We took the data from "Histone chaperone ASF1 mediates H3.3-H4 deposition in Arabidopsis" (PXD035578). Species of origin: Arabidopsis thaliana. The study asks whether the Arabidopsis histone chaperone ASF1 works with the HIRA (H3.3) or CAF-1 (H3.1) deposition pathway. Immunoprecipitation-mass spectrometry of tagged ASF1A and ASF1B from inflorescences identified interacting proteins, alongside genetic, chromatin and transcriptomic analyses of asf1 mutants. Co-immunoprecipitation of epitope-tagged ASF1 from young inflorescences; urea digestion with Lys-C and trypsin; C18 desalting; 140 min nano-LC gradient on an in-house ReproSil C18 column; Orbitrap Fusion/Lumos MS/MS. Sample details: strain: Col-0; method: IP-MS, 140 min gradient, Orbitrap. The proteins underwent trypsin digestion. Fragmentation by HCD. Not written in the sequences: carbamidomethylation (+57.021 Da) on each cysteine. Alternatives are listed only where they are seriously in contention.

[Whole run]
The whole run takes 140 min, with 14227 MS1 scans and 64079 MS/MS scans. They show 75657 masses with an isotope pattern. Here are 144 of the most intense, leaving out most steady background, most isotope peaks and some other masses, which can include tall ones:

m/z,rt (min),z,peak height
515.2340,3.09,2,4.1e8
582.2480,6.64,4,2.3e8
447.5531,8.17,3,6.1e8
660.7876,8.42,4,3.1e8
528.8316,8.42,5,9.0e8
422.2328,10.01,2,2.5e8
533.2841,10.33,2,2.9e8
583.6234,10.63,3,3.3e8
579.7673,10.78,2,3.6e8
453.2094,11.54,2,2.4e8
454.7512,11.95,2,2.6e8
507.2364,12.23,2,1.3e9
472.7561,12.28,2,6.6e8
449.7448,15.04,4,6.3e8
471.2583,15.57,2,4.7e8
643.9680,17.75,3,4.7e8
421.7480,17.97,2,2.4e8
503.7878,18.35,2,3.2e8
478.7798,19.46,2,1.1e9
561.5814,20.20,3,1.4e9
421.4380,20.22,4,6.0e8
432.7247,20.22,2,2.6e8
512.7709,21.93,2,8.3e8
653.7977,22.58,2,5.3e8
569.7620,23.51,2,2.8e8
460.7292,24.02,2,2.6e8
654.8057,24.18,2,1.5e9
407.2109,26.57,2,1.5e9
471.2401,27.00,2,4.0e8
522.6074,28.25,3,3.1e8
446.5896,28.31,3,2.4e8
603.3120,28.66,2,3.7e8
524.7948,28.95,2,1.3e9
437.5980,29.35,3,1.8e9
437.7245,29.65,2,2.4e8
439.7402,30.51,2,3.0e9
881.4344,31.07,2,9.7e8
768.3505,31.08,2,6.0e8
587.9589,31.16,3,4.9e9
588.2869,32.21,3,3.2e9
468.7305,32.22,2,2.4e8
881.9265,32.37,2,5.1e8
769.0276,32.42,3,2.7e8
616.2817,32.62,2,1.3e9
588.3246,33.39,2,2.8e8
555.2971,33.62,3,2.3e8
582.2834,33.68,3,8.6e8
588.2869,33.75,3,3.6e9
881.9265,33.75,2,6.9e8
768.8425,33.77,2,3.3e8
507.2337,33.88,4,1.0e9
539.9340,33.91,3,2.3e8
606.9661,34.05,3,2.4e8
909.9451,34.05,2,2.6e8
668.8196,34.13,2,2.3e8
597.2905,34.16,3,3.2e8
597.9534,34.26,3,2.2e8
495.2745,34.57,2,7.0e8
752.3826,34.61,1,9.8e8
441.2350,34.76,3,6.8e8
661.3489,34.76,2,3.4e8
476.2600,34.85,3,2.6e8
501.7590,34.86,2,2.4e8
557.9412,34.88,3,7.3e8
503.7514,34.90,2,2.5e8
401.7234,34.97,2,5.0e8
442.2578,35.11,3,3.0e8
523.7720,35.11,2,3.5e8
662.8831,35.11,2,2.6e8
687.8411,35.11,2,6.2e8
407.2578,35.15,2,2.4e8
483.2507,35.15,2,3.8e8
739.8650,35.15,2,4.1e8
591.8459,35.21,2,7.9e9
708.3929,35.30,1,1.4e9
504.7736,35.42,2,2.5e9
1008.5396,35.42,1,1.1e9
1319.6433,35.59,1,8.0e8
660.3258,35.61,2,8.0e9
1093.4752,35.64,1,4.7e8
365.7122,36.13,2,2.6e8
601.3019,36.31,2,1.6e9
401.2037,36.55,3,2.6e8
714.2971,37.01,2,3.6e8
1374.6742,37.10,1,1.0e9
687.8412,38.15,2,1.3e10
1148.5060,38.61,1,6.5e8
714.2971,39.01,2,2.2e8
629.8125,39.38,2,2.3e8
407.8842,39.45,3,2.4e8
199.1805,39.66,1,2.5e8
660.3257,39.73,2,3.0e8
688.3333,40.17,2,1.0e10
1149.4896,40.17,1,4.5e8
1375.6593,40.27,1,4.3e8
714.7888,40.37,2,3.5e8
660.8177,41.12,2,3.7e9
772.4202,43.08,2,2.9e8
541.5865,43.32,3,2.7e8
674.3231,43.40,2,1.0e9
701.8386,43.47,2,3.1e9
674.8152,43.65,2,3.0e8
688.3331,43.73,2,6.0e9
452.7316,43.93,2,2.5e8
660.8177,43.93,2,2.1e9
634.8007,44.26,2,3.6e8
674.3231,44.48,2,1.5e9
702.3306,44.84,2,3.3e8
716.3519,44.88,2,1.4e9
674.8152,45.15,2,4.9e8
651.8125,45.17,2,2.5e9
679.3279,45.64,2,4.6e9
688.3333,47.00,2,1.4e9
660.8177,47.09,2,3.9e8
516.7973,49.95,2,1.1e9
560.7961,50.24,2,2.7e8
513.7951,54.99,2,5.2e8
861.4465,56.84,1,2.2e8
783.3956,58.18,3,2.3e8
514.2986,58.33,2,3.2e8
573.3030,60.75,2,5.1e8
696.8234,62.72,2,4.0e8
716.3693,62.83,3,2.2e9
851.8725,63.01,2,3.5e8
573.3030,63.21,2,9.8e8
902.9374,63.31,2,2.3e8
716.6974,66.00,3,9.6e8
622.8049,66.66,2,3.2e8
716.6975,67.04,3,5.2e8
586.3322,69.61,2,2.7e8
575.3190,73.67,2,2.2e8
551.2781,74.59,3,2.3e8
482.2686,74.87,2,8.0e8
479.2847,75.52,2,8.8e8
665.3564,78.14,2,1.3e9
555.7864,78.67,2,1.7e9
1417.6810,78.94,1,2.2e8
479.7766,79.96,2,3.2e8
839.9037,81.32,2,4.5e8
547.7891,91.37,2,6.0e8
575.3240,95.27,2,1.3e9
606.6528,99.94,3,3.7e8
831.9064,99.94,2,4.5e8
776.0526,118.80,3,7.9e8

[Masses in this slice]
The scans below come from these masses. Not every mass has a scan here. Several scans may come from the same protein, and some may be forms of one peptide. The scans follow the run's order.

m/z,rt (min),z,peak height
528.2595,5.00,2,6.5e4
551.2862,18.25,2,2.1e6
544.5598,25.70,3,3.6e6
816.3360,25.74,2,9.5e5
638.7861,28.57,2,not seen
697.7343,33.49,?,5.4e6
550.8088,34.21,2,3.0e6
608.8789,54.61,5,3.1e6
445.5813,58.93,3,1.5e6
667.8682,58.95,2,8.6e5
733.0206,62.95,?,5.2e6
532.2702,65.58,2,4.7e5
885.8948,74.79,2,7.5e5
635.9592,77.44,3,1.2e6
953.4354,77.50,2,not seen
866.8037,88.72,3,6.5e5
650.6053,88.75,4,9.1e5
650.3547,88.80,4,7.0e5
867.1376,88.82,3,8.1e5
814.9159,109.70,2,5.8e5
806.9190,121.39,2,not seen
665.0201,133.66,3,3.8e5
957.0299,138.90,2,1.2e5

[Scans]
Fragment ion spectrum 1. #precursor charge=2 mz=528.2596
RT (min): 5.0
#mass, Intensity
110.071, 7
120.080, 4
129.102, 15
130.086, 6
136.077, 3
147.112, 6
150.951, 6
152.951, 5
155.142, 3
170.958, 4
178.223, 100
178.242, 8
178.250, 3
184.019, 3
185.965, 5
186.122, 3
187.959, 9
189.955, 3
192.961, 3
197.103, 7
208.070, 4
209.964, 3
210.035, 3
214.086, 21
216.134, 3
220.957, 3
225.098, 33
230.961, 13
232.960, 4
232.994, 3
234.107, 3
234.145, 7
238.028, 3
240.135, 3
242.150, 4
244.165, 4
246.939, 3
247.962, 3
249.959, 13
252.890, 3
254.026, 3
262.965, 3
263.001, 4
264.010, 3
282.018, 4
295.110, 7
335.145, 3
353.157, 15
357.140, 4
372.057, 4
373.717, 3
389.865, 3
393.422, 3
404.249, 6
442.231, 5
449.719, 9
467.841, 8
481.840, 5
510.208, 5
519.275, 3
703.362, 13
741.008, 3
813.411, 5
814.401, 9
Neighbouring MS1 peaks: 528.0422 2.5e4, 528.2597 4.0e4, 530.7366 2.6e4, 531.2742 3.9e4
Leading candidate: SHQPSDGISK
Confidence: firm, 99%
From: hypothetical protein (AT9943_LOCUS17971, A0A7G2FB81)
Annotation:
| m/z | ion |
|---|---|
| 110.071 | imm H |
| 129.102 | y1-H2O |
| 130.086 | y1-NH3 |
| 147.112 | y1 |
| 197.103 | a2 |
| 216.134 | y2-H2O |
| 225.098 | b2 |
| 234.145 | y2 |
| 335.145 | b3-H2O |
| 353.157 | b3 |
| 357.140 | internal PSDG |
| 404.249 | y4 |
| 519.275 | y5 |
| 703.362 | y7 |
| 813.411 | y8-H2O |

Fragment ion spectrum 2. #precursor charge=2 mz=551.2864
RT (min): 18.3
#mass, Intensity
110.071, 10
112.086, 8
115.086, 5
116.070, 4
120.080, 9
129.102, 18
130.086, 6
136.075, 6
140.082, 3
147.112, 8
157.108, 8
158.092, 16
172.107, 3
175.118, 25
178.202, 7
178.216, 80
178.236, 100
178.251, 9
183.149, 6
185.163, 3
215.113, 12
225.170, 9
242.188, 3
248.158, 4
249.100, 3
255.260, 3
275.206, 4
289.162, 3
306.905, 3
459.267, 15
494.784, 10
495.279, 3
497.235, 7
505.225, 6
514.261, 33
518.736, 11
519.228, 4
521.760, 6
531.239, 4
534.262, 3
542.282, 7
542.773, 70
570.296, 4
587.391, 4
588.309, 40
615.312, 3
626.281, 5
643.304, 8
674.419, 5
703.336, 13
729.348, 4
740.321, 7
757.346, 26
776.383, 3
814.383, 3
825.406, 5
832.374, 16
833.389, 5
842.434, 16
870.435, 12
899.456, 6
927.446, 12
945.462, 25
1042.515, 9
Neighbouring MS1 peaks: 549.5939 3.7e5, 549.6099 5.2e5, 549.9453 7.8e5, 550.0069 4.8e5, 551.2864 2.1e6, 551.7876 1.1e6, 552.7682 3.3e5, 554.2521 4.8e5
Leading candidate: RLEDEGGLGR
Confidence: firm, 99%
From: Protein PAF1 homolog (VIP2, F4HQA1)
Annotation:
| m/z | ion |
|---|---|
| 112.086 | imm R-NH3 |
| 157.108 | y1-H2O |
| 158.092 | y1-NH3 |
| 175.118 | y1 |
| 215.113 | y2-NH3 |
| 459.267 | y5 |
| 497.235 | b4-NH3 |
| 514.261 | b4 |
| 542.282 | precursor-H2O²⁺ |
| 542.773 | precursor-NH3²⁺ |
| 570.296 | y6-H2O |
| 588.309 | y6 |
| 615.312 | a5 |
| 626.281 | b5-NH3 |
| 643.304 | b5 |
| 703.336 | y7 |
| 729.348 | a7 |
| 740.321 | b7-NH3 |
| 757.346 | b7 |
| 832.374 | y8 |
| 842.434 | a8 |
| 870.435 | b8 |
| 899.456 | a9 |
| 927.446 | b9 |
| 945.462 | y9 |

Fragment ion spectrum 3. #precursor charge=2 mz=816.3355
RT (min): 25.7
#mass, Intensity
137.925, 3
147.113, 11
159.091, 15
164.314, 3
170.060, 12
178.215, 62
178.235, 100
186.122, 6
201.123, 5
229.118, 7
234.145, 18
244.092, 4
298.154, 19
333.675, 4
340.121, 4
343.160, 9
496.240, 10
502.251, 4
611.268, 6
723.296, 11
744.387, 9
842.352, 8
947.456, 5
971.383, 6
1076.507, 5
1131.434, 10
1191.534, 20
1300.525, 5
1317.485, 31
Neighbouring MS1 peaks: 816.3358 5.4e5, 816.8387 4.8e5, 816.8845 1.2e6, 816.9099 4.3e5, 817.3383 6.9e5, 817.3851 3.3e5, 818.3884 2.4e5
Leading candidate: WKGECESGSDFDSK
Confidence: firm, 99%
From: Subtilisin-like protease SBT1.8 (SBT1.8, Q9ZUF6)
Annotation:
| m/z | ion |
|---|---|
| 147.113 | y1 |
| 159.091 | imm W |
| 234.145 | y2 |
| 298.154 | b2-NH3 |
| 496.240 | y4 |
| 611.268 | y5 |
| 723.296 | y13²⁺ |
| 842.352 | y8 |
| 1131.434 | y10 |
| 1317.485 | y12 |

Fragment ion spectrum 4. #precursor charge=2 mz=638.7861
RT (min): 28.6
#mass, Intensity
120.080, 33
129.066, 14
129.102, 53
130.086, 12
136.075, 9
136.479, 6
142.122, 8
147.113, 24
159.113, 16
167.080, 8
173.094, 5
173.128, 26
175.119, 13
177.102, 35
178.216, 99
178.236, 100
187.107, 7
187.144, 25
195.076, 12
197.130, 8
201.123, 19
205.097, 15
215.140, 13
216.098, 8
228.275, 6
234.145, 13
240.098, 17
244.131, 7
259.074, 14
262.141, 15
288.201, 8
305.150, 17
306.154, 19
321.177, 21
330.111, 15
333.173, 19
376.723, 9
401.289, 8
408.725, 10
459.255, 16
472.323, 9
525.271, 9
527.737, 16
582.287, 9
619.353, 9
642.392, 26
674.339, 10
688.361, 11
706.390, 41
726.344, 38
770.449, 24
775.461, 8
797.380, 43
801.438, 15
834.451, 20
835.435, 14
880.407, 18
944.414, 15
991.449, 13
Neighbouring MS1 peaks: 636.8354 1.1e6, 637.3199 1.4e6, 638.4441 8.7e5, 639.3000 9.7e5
Leading candidate: GFQM[+15.9949]ASGGGFSSK
Confidence: firm, 99%
From: Subtilisin-like protease SBT1.8 (SBT1.8, Q9ZUF6)
Annotation:
| m/z | ion |
|---|---|
| 120.080 | imm F |
| 129.102 | y1-H2O |
| 130.086 | y1-NH3 |
| 147.113 | y1 |
| 177.102 | a2 |
| 205.097 | b2 |
| 216.098 | internal ASG |
| 234.145 | y2 |
| 321.177 | y3 |
| 525.271 | y5 |
| 527.737 | y11-H2O²⁺ |
| 582.287 | y6 |
| 726.344 | y8 |
| 797.380 | y9 |
| 944.414 | y10 |

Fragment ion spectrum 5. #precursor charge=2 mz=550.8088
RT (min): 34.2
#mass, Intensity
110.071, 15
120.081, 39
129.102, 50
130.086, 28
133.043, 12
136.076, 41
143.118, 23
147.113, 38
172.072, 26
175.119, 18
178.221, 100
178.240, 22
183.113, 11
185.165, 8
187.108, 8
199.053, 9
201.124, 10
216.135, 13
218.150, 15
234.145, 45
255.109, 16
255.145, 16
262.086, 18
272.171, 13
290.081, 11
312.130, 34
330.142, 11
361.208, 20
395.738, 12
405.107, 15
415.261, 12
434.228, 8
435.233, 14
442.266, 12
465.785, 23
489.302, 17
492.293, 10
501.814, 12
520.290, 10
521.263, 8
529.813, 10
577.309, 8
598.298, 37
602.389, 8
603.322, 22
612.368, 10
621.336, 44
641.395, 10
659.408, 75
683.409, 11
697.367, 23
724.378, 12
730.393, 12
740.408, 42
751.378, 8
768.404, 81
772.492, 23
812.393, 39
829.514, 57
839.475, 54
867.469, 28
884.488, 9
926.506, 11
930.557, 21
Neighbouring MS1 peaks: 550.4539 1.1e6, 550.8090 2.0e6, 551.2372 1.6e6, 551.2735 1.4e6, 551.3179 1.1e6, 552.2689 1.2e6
Leading candidate: RYTVTFVSK
Confidence: firm, 99%
From: Subtilisin-like protease SBT1.8 (SBT1.8, Q9ZUF6)
Annotation:
| m/z | ion |
|---|---|
| 120.081 | imm F |
| 129.102 | y1-H2O |
| 130.086 | y1-NH3 |
| 136.076 | imm Y |
| 147.113 | y1 |
| 216.135 | y2-H2O |
| 234.145 | y2 |
| 492.293 | a4 |
| 520.290 | b4 |
| 603.322 | b5-H2O |
| 621.336 | b5 |
| 740.408 | a6 |
| 751.378 | b6-NH3 |
| 768.404 | b6 |
| 839.475 | a7 |
| 867.469 | b7 |
| 926.506 | y8-H2O |

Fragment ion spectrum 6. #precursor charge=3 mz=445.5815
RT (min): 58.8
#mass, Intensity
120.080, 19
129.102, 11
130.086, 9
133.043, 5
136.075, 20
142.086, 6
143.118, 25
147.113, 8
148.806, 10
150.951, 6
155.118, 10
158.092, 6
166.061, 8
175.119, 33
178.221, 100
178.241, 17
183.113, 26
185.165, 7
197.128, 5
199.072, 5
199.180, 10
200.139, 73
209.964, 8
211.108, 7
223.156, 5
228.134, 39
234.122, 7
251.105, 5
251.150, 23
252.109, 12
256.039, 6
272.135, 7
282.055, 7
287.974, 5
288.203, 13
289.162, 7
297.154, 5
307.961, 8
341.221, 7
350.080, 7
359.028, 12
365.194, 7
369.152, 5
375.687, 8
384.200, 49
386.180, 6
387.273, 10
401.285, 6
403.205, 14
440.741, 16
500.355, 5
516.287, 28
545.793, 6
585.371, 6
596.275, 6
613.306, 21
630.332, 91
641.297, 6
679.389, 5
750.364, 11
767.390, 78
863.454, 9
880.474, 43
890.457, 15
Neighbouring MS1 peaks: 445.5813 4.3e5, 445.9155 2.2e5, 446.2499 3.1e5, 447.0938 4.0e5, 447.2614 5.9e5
Leading candidate: GGINILHNLNNR
Confidence: firm, 99%
From: Protein PAF1 homolog (VIP2, F4HQA1)
Annotation:
| m/z | ion |
|---|---|
| 158.092 | y1-NH3 |
| 175.119 | y1 |
| 200.139 | a3 |
| 223.156 | internal LH-CO |
| 228.134 | b3 |
| 251.150 | internal LH |
| 252.109 | internal HN |
| 272.135 | y2-NH3 |
| 289.162 | y2 |
| 341.221 | internal INI |
| 365.194 | internal LHN |
| 375.687 | y6-NH3²⁺ |
| 384.200 | y6²⁺ |
| 386.180 | y3-NH3 |
| 403.205 | y3 |
| 440.741 | y7²⁺ |
| 516.287 | y4 |
| 545.793 | y9-NH3²⁺ |
| 613.306 | y5-NH3 |
| 630.332 | y5 |
| 750.364 | y6-NH3 |
| 767.390 | y6 |
| 863.454 | y7-NH3 |
| 880.474 | y7 |

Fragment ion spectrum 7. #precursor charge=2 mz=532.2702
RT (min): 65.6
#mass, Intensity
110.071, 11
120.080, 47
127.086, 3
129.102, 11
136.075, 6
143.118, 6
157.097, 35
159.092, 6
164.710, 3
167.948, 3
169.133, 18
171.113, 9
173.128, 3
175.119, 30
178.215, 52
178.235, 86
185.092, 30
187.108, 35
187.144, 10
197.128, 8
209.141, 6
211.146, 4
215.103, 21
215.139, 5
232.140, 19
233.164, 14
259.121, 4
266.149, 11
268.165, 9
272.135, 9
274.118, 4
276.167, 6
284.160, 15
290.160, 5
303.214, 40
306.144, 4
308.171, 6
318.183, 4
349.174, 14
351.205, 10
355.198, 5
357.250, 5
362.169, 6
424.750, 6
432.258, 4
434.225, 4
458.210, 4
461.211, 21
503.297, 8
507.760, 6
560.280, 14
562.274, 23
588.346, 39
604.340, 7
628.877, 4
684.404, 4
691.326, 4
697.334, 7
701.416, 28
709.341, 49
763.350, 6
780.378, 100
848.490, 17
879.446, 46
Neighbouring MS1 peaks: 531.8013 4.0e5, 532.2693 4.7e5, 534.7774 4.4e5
Leading candidate: SPVAFSWNR
Confidence: firm, 99%
From: Subtilisin-like protease SBT1.8 (SBT1.8, Q9ZUF6)
Annotation:
| m/z | ion |
|---|---|
| 120.080 | imm F |
| 143.118 | internal VA-CO |
| 157.097 | a2 |
| 159.092 | imm W |
| 169.133 | internal PV-CO |
| 171.113 | internal VA |
| 175.119 | y1 |
| 185.092 | b2 |
| 197.128 | internal PV |
| 266.149 | b3-H2O |
| 268.165 | internal PVA |
| 272.135 | y2-NH3 |
| 274.118 | internal SW |
| 284.160 | b3 |
| 306.144 | internal AFS |
| 318.183 | internal VAF |
| 355.198 | b4 |
| 458.210 | y3-NH3 |
| 562.274 | y4 |
| 691.326 | y5-H2O |
| 709.341 | y5 |
| 763.350 | y6-NH3 |
| 780.378 | y6 |
| 879.446 | y7 |

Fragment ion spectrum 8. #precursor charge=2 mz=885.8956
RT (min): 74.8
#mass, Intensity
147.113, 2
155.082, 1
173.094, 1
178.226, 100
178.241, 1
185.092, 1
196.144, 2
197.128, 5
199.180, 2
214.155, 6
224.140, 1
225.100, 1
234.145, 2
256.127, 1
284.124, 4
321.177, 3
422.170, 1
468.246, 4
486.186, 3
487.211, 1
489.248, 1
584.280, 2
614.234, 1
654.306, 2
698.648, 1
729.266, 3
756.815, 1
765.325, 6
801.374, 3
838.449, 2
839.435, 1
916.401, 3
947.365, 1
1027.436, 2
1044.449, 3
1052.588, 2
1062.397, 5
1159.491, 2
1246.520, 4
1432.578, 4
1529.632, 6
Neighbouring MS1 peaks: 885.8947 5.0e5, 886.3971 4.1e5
Leading candidate: QLPGESDQDFADFSSK
Confidence: firm, 99%
From: Chloroplast stem-loop binding protein of 41 kDa b, chloroplastic (CSP41B, Q9SA52)
Annotation:
| m/z | ion |
|---|---|
| 147.113 | y1 |
| 214.155 | a2 |
| 224.140 | b2-H2O |
| 234.145 | y2 |
| 284.124 | internal PGE |
| 321.177 | y3 |
| 468.246 | y4 |
| 486.186 | internal PGESD |
| 654.306 | y6 |
| 756.815 | y14-NH3²⁺ |
| 765.325 | y14²⁺ |
| 801.374 | y7 |
| 916.401 | y8 |
| 1027.436 | y9-NH3 |
| 1044.449 | y9 |
| 1159.491 | y10 |
| 1246.520 | y11 |
| 1432.578 | y13 |
| 1529.632 | y14 |

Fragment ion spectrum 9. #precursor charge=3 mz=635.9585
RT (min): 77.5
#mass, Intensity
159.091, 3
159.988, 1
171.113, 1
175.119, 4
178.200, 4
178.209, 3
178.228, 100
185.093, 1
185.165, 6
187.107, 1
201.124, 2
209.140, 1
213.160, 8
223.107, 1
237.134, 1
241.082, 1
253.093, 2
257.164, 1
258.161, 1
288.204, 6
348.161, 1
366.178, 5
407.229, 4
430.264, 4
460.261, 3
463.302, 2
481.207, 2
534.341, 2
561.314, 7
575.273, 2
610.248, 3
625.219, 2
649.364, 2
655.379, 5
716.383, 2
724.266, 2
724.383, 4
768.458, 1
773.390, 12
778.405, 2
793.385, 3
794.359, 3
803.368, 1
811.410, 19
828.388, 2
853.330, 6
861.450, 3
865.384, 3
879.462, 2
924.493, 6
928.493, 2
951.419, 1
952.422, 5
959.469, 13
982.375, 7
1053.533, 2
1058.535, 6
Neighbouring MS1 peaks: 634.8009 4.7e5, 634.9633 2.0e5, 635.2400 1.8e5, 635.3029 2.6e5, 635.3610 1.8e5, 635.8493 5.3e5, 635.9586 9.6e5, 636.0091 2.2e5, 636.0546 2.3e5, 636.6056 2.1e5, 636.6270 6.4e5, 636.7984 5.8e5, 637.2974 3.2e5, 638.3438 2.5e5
Leading candidate: DIHDENEEISYTWVR
Confidence: firm, 99%
From: Protein PAF1 homolog (VIP2, F4HQA1)
Annotation:
| m/z | ion |
|---|---|
| 159.091 | imm W |
| 175.119 | y1 |
| 201.124 | a2 |
| 257.164 | y2-NH3 |
| 366.178 | b3 |
| 460.261 | y3 |
| 481.207 | b4 |
| 561.314 | y4 |
| 610.248 | b5 |
| 724.383 | y5 |
| 811.410 | y6 |
| 853.330 | b7 |
| 924.493 | y7 |
| 982.375 | b8 |
| 1053.533 | y8 |

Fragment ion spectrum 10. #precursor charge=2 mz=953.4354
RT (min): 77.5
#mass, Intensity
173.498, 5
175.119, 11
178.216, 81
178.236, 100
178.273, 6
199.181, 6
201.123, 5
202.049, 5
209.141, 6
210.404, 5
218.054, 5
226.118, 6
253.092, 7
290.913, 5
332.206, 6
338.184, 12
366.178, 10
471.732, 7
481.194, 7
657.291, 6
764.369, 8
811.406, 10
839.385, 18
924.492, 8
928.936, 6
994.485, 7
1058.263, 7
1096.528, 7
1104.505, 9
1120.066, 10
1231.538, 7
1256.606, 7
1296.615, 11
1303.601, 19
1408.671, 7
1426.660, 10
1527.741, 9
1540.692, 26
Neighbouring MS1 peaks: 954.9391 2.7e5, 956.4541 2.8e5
The same neutral mass as scan 9, in a different charge state and at about the same time. Recurring here: that scan's b3, y1, y6 and y7.
Leading candidate: DIHDENEEISYTWVR
Confidence: good, 90%
From: Protein PAF1 homolog (VIP2, F4HQA1)
Annotation:
| m/z | ion |
|---|---|
| 175.119 | y1 |
| 201.123 | a2 |
| 338.184 | a3 |
| 366.178 | b3 |
| 811.406 | y6 |
| 839.385 | y13²⁺ |
| 924.492 | y7 |
| 1296.615 | y10 |
| 1540.692 | y12 |

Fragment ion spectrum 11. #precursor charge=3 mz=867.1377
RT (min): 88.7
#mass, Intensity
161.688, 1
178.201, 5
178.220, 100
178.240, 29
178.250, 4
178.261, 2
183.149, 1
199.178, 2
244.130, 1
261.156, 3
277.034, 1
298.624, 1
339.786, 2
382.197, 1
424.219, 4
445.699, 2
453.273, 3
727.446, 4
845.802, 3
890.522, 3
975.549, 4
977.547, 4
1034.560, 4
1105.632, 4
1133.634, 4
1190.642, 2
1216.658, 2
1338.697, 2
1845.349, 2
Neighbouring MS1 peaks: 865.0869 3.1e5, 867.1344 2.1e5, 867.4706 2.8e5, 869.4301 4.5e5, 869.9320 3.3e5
Leading candidate: RLTGVSLYSGVGM[+15.9949]GTKPLELVYNK selected as M+1
Confidence: good, 90%
From: Subtilisin-like protease SBT1.8 (SBT1.8, Q9ZUF6)
Annotation:
| m/z | ion |
|---|---|
| 244.130 | y2-NH3 |
| 261.156 | y2 |
| 424.219 | y3 |
| 727.446 | b7 |
| 890.522 | b8 |
| 975.549 | y8 |
| 977.547 | b9 |
| 1034.560 | b10 |
| 1105.632 | a11 |
| 1133.634 | b11 |
| 1190.642 | b12 |

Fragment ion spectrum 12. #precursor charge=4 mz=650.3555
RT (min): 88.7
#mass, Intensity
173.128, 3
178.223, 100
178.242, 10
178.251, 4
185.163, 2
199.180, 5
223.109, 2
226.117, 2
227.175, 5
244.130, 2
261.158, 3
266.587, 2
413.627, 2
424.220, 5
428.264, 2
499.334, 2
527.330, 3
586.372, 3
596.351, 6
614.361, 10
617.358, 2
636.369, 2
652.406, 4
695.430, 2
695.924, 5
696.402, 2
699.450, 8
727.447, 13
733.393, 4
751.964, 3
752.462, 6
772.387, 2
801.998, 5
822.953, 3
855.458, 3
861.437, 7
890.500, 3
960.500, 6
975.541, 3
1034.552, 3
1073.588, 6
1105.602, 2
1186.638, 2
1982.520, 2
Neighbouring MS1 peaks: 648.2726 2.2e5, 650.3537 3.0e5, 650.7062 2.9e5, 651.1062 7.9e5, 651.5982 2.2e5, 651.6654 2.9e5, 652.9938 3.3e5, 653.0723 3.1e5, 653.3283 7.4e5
Leading candidate: RLTGVSLYSGVGM[+15.9949]GTKPLELVYNK
Confidence: good, 90%
From: Subtilisin-like protease SBT1.8 (SBT1.8, Q9ZUF6)
Annotation:
| m/z | ion |
|---|---|
| 244.130 | y2-NH3 |
| 261.158 | y2 |
| 424.220 | y3 |
| 428.264 | b4 |
| 499.334 | a5 |
| 527.330 | b5 |
| 596.351 | b6-H2O |
| 614.361 | b6 |
| 636.369 | y5 |
| 699.450 | a7 |
| 727.447 | b7 |
| 733.393 | y13²⁺ |
| 890.500 | b8 |
| 960.500 | b9-NH3 |
| 975.541 | y8 |
| 1034.552 | b10 |

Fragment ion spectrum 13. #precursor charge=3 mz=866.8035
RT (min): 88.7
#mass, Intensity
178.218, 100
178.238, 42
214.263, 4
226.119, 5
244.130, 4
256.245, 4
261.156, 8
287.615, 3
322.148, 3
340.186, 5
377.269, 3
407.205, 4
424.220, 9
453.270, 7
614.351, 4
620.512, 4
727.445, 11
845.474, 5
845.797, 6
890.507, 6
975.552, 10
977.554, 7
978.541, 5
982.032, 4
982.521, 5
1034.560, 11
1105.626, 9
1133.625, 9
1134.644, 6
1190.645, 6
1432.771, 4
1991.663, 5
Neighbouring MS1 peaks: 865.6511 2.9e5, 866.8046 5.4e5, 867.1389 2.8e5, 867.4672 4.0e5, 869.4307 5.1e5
The same neutral mass as scan 12, at another charge and at about the same time. Shared peaks include scan 12's b6, b7, b8, b10, y2, y3 and y8.
Leading candidate: RLTGVSLYSGVGM[+15.9949]GTKPLELVYNK
Confidence: good, 90%
From: Subtilisin-like protease SBT1.8 (SBT1.8, Q9ZUF6)
Annotation:
| m/z | ion |
|---|---|
| 244.130 | y2-NH3 |
| 261.156 | y2 |
| 340.186 | internal PLE |
| 424.220 | y3 |
| 453.270 | internal PLEL |
| 614.351 | b6 |
| 727.445 | b7 |
| 845.474 | precursor-CH4SO³⁺ |
| 890.507 | b8 |
| 975.552 | y8 |
| 977.554 | b9 |
| 982.032 | b19²⁺ |
| 1034.560 | b10 |
| 1133.625 | b11 |
| 1190.645 | b12 |

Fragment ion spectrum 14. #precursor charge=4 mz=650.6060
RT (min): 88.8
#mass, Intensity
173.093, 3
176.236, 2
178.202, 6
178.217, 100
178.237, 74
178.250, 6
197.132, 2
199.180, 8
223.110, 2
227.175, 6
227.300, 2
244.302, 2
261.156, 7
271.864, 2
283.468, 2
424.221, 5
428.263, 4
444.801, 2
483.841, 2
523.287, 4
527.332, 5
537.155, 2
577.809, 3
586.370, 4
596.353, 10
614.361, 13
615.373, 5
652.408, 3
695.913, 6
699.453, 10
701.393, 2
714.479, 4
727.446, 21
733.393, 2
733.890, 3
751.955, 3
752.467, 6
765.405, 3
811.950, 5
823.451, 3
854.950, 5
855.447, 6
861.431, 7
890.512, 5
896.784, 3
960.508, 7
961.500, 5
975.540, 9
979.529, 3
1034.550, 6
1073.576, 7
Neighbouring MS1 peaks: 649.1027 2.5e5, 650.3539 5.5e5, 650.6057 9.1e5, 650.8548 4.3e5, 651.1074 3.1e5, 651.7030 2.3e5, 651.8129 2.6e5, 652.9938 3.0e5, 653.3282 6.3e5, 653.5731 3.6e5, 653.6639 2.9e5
Leading candidate: RLTGVSLYSGVGM[+15.9949]GTKPLELVYNK selected as M+1
Confidence: firm, 99%
From: Subtilisin-like protease SBT1.8 (SBT1.8, Q9ZUF6)
Annotation:
| m/z | ion |
|---|---|
| 261.156 | y2 |
| 424.221 | y3 |
| 428.263 | b4 |
| 523.287 | y4 |
| 527.332 | b5 |
| 586.370 | a6 |
| 596.353 | b6-H2O |
| 614.361 | b6 |
| 699.453 | a7 |
| 701.393 | y13-CH4SO²⁺ |
| 727.446 | b7 |
| 733.393 | y13²⁺ |
| 733.890 | y13²⁺+i |
| 765.405 | y6 |
| 854.950 | y16²⁺ |
| 855.447 | y16²⁺+i |
| 890.512 | b8 |
| 960.508 | b9-NH3 |
| 975.540 | y8 |
| 1034.550 | b10 |

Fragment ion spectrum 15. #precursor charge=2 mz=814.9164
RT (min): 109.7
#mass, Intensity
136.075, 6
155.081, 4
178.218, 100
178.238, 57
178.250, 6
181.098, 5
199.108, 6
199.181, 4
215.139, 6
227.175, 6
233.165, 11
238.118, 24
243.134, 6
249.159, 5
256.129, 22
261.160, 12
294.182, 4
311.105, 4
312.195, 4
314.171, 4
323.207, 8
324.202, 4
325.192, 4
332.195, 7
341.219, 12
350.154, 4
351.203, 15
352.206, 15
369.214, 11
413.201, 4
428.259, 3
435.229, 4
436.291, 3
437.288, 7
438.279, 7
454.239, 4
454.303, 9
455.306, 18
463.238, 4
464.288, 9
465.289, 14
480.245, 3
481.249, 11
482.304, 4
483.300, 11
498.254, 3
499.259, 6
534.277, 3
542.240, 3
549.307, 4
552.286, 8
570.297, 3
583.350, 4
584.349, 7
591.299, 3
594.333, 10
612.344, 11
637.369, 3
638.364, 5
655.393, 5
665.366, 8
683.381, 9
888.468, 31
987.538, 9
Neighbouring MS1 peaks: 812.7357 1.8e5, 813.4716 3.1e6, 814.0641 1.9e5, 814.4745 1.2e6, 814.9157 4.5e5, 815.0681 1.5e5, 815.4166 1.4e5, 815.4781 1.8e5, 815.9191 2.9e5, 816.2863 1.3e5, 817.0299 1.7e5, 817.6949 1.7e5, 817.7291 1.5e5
Leading candidate: FLAYM[+15.9949]VPSLDELSK
Confidence: good, 90%
From: Protein PAF1 homolog (VIP2, F4HQA1)
Annotation:
| m/z | ion |
|---|---|
| 136.075 | imm Y |
| 233.165 | a2 |
| 261.160 | b2 |
| 332.195 | b3 |
| 591.299 | y5 |
| 888.468 | y8 |
| 987.538 | y9 |

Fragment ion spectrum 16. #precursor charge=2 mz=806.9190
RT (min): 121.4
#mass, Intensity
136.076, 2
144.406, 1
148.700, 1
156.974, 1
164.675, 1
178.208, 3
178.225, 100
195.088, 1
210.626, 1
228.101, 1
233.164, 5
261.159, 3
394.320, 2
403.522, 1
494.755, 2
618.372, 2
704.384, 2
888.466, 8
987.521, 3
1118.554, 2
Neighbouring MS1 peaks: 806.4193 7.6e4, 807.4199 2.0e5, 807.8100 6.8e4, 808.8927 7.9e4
Compared with scan 15, the neutral mass is about 15.99 Da lighter. Recurring here: that scan's b2, y8 and y9.
Leading candidate: FLAYMVPSLDELSK
Confidence: good, 90%
From: Protein PAF1 homolog (VIP2, F4HQA1)
Annotation:
| m/z | ion |
|---|---|
| 136.076 | imm Y |
| 233.164 | a2 |
| 261.159 | b2 |
| 704.384 | y6 |
| 888.466 | y8 |
| 987.521 | y9 |

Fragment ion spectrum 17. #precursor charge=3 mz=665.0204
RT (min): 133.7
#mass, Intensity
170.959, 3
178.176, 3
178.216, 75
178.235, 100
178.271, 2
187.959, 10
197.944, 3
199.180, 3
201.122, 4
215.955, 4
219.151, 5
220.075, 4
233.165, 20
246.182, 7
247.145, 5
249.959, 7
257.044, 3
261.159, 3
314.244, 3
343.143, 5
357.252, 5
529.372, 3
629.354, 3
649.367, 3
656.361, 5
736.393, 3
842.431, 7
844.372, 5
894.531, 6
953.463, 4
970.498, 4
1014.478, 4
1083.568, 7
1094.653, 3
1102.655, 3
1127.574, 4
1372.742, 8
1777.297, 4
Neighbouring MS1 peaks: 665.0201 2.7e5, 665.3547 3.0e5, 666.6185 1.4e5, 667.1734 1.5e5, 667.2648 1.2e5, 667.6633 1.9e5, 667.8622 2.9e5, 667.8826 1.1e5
Leading candidate: FLCSLDYTVDHIVAIVK
Confidence: good, 90%
From: Subtilisin-like protease SBT1.8 (SBT1.8, Q9ZUF6)
Annotation:
| m/z | ion |
|---|---|
| 233.165 | a2 |
| 246.182 | y2 |
| 261.159 | b2 |
| 529.372 | y5 |
| 629.354 | y11²⁺ |
| 894.531 | y8 |
| 1094.653 | y10 |
| 1372.742 | y12 |

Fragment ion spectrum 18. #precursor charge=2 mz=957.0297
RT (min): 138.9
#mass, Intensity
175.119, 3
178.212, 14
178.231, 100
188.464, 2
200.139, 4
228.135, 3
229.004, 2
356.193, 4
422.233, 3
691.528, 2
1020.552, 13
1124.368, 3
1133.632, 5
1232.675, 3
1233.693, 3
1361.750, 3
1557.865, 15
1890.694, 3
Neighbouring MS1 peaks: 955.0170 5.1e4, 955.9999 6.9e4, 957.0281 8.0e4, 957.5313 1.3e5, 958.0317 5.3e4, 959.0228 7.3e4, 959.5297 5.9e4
Leading candidate: NLQPVEVLPLLPYFDR
Confidence: good, 90%
From: Protein PAF1 homolog (VIP2, F4HQA1)
Annotation:
| m/z | ion |
|---|---|
| 175.119 | y1 |
| 200.139 | a2 |
| 228.135 | b2 |
| 356.193 | b3 |
| 1020.552 | y8 |
| 1133.632 | y9 |
| 1361.750 | y11 |
| 1557.865 | y13 |

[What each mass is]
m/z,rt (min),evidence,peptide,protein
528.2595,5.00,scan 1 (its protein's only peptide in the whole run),SHQPSDGISK,hypothetical protein (A0A7G2FB81) (rests on one peptide)
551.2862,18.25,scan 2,RLEDEGGLGR,VIP2
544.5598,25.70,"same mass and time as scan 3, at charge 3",WKGECESGSDFDSK,SBT1.8
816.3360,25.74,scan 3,WKGECESGSDFDSK,SBT1.8
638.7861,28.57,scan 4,GFQM[+15.9949]ASGGGFSSK,SBT1.8
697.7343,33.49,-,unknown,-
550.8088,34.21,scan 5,RYTVTFVSK,SBT1.8
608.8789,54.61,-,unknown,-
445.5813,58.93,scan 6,GGINILHNLNNR,VIP2
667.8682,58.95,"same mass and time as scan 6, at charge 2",GGINILHNLNNR,VIP2
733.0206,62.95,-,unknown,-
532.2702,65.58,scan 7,SPVAFSWNR,SBT1.8
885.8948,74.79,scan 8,QLPGESDQDFADFSSK,CSP41B
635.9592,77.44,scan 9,DIHDENEEISYTWVR,VIP2
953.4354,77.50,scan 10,DIHDENEEISYTWVR,VIP2
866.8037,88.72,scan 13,RLTGVSLYSGVGM[+15.9949]GTKPLELVYNK,SBT1.8
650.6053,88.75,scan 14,RLTGVSLYSGVGM[+15.9949]GTKPLELVYNK selected as M+1,SBT1.8
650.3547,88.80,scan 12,RLTGVSLYSGVGM[+15.9949]GTKPLELVYNK,SBT1.8
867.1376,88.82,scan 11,RLTGVSLYSGVGM[+15.9949]GTKPLELVYNK selected as M+1,SBT1.8
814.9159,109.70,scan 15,FLAYM[+15.9949]VPSLDELSK,VIP2
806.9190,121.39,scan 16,FLAYMVPSLDELSK,VIP2
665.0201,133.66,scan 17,FLCSLDYTVDHIVAIVK,SBT1.8
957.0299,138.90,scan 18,NLQPVEVLPLLPYFDR,VIP2

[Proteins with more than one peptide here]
- Scans 2, 6, 9, 10, 15, 16 and 18: 5 peptides of Protein PAF1 homolog (VIP2, F4HQA1). These scans cover residues 333-344, 369-384, 438-466 and 557-566 of its 589 residues.
- Scans 3, 4, 5, 7, 11, 12, 13, 14 and 17: 6 peptides of Subtilisin-like protease SBT1.8 (SBT1.8, Q9ZUF6). These scans cover residues 156-169, 184-196, 348-371, 620-636, 712-720 and 745-753 of its 754 residues.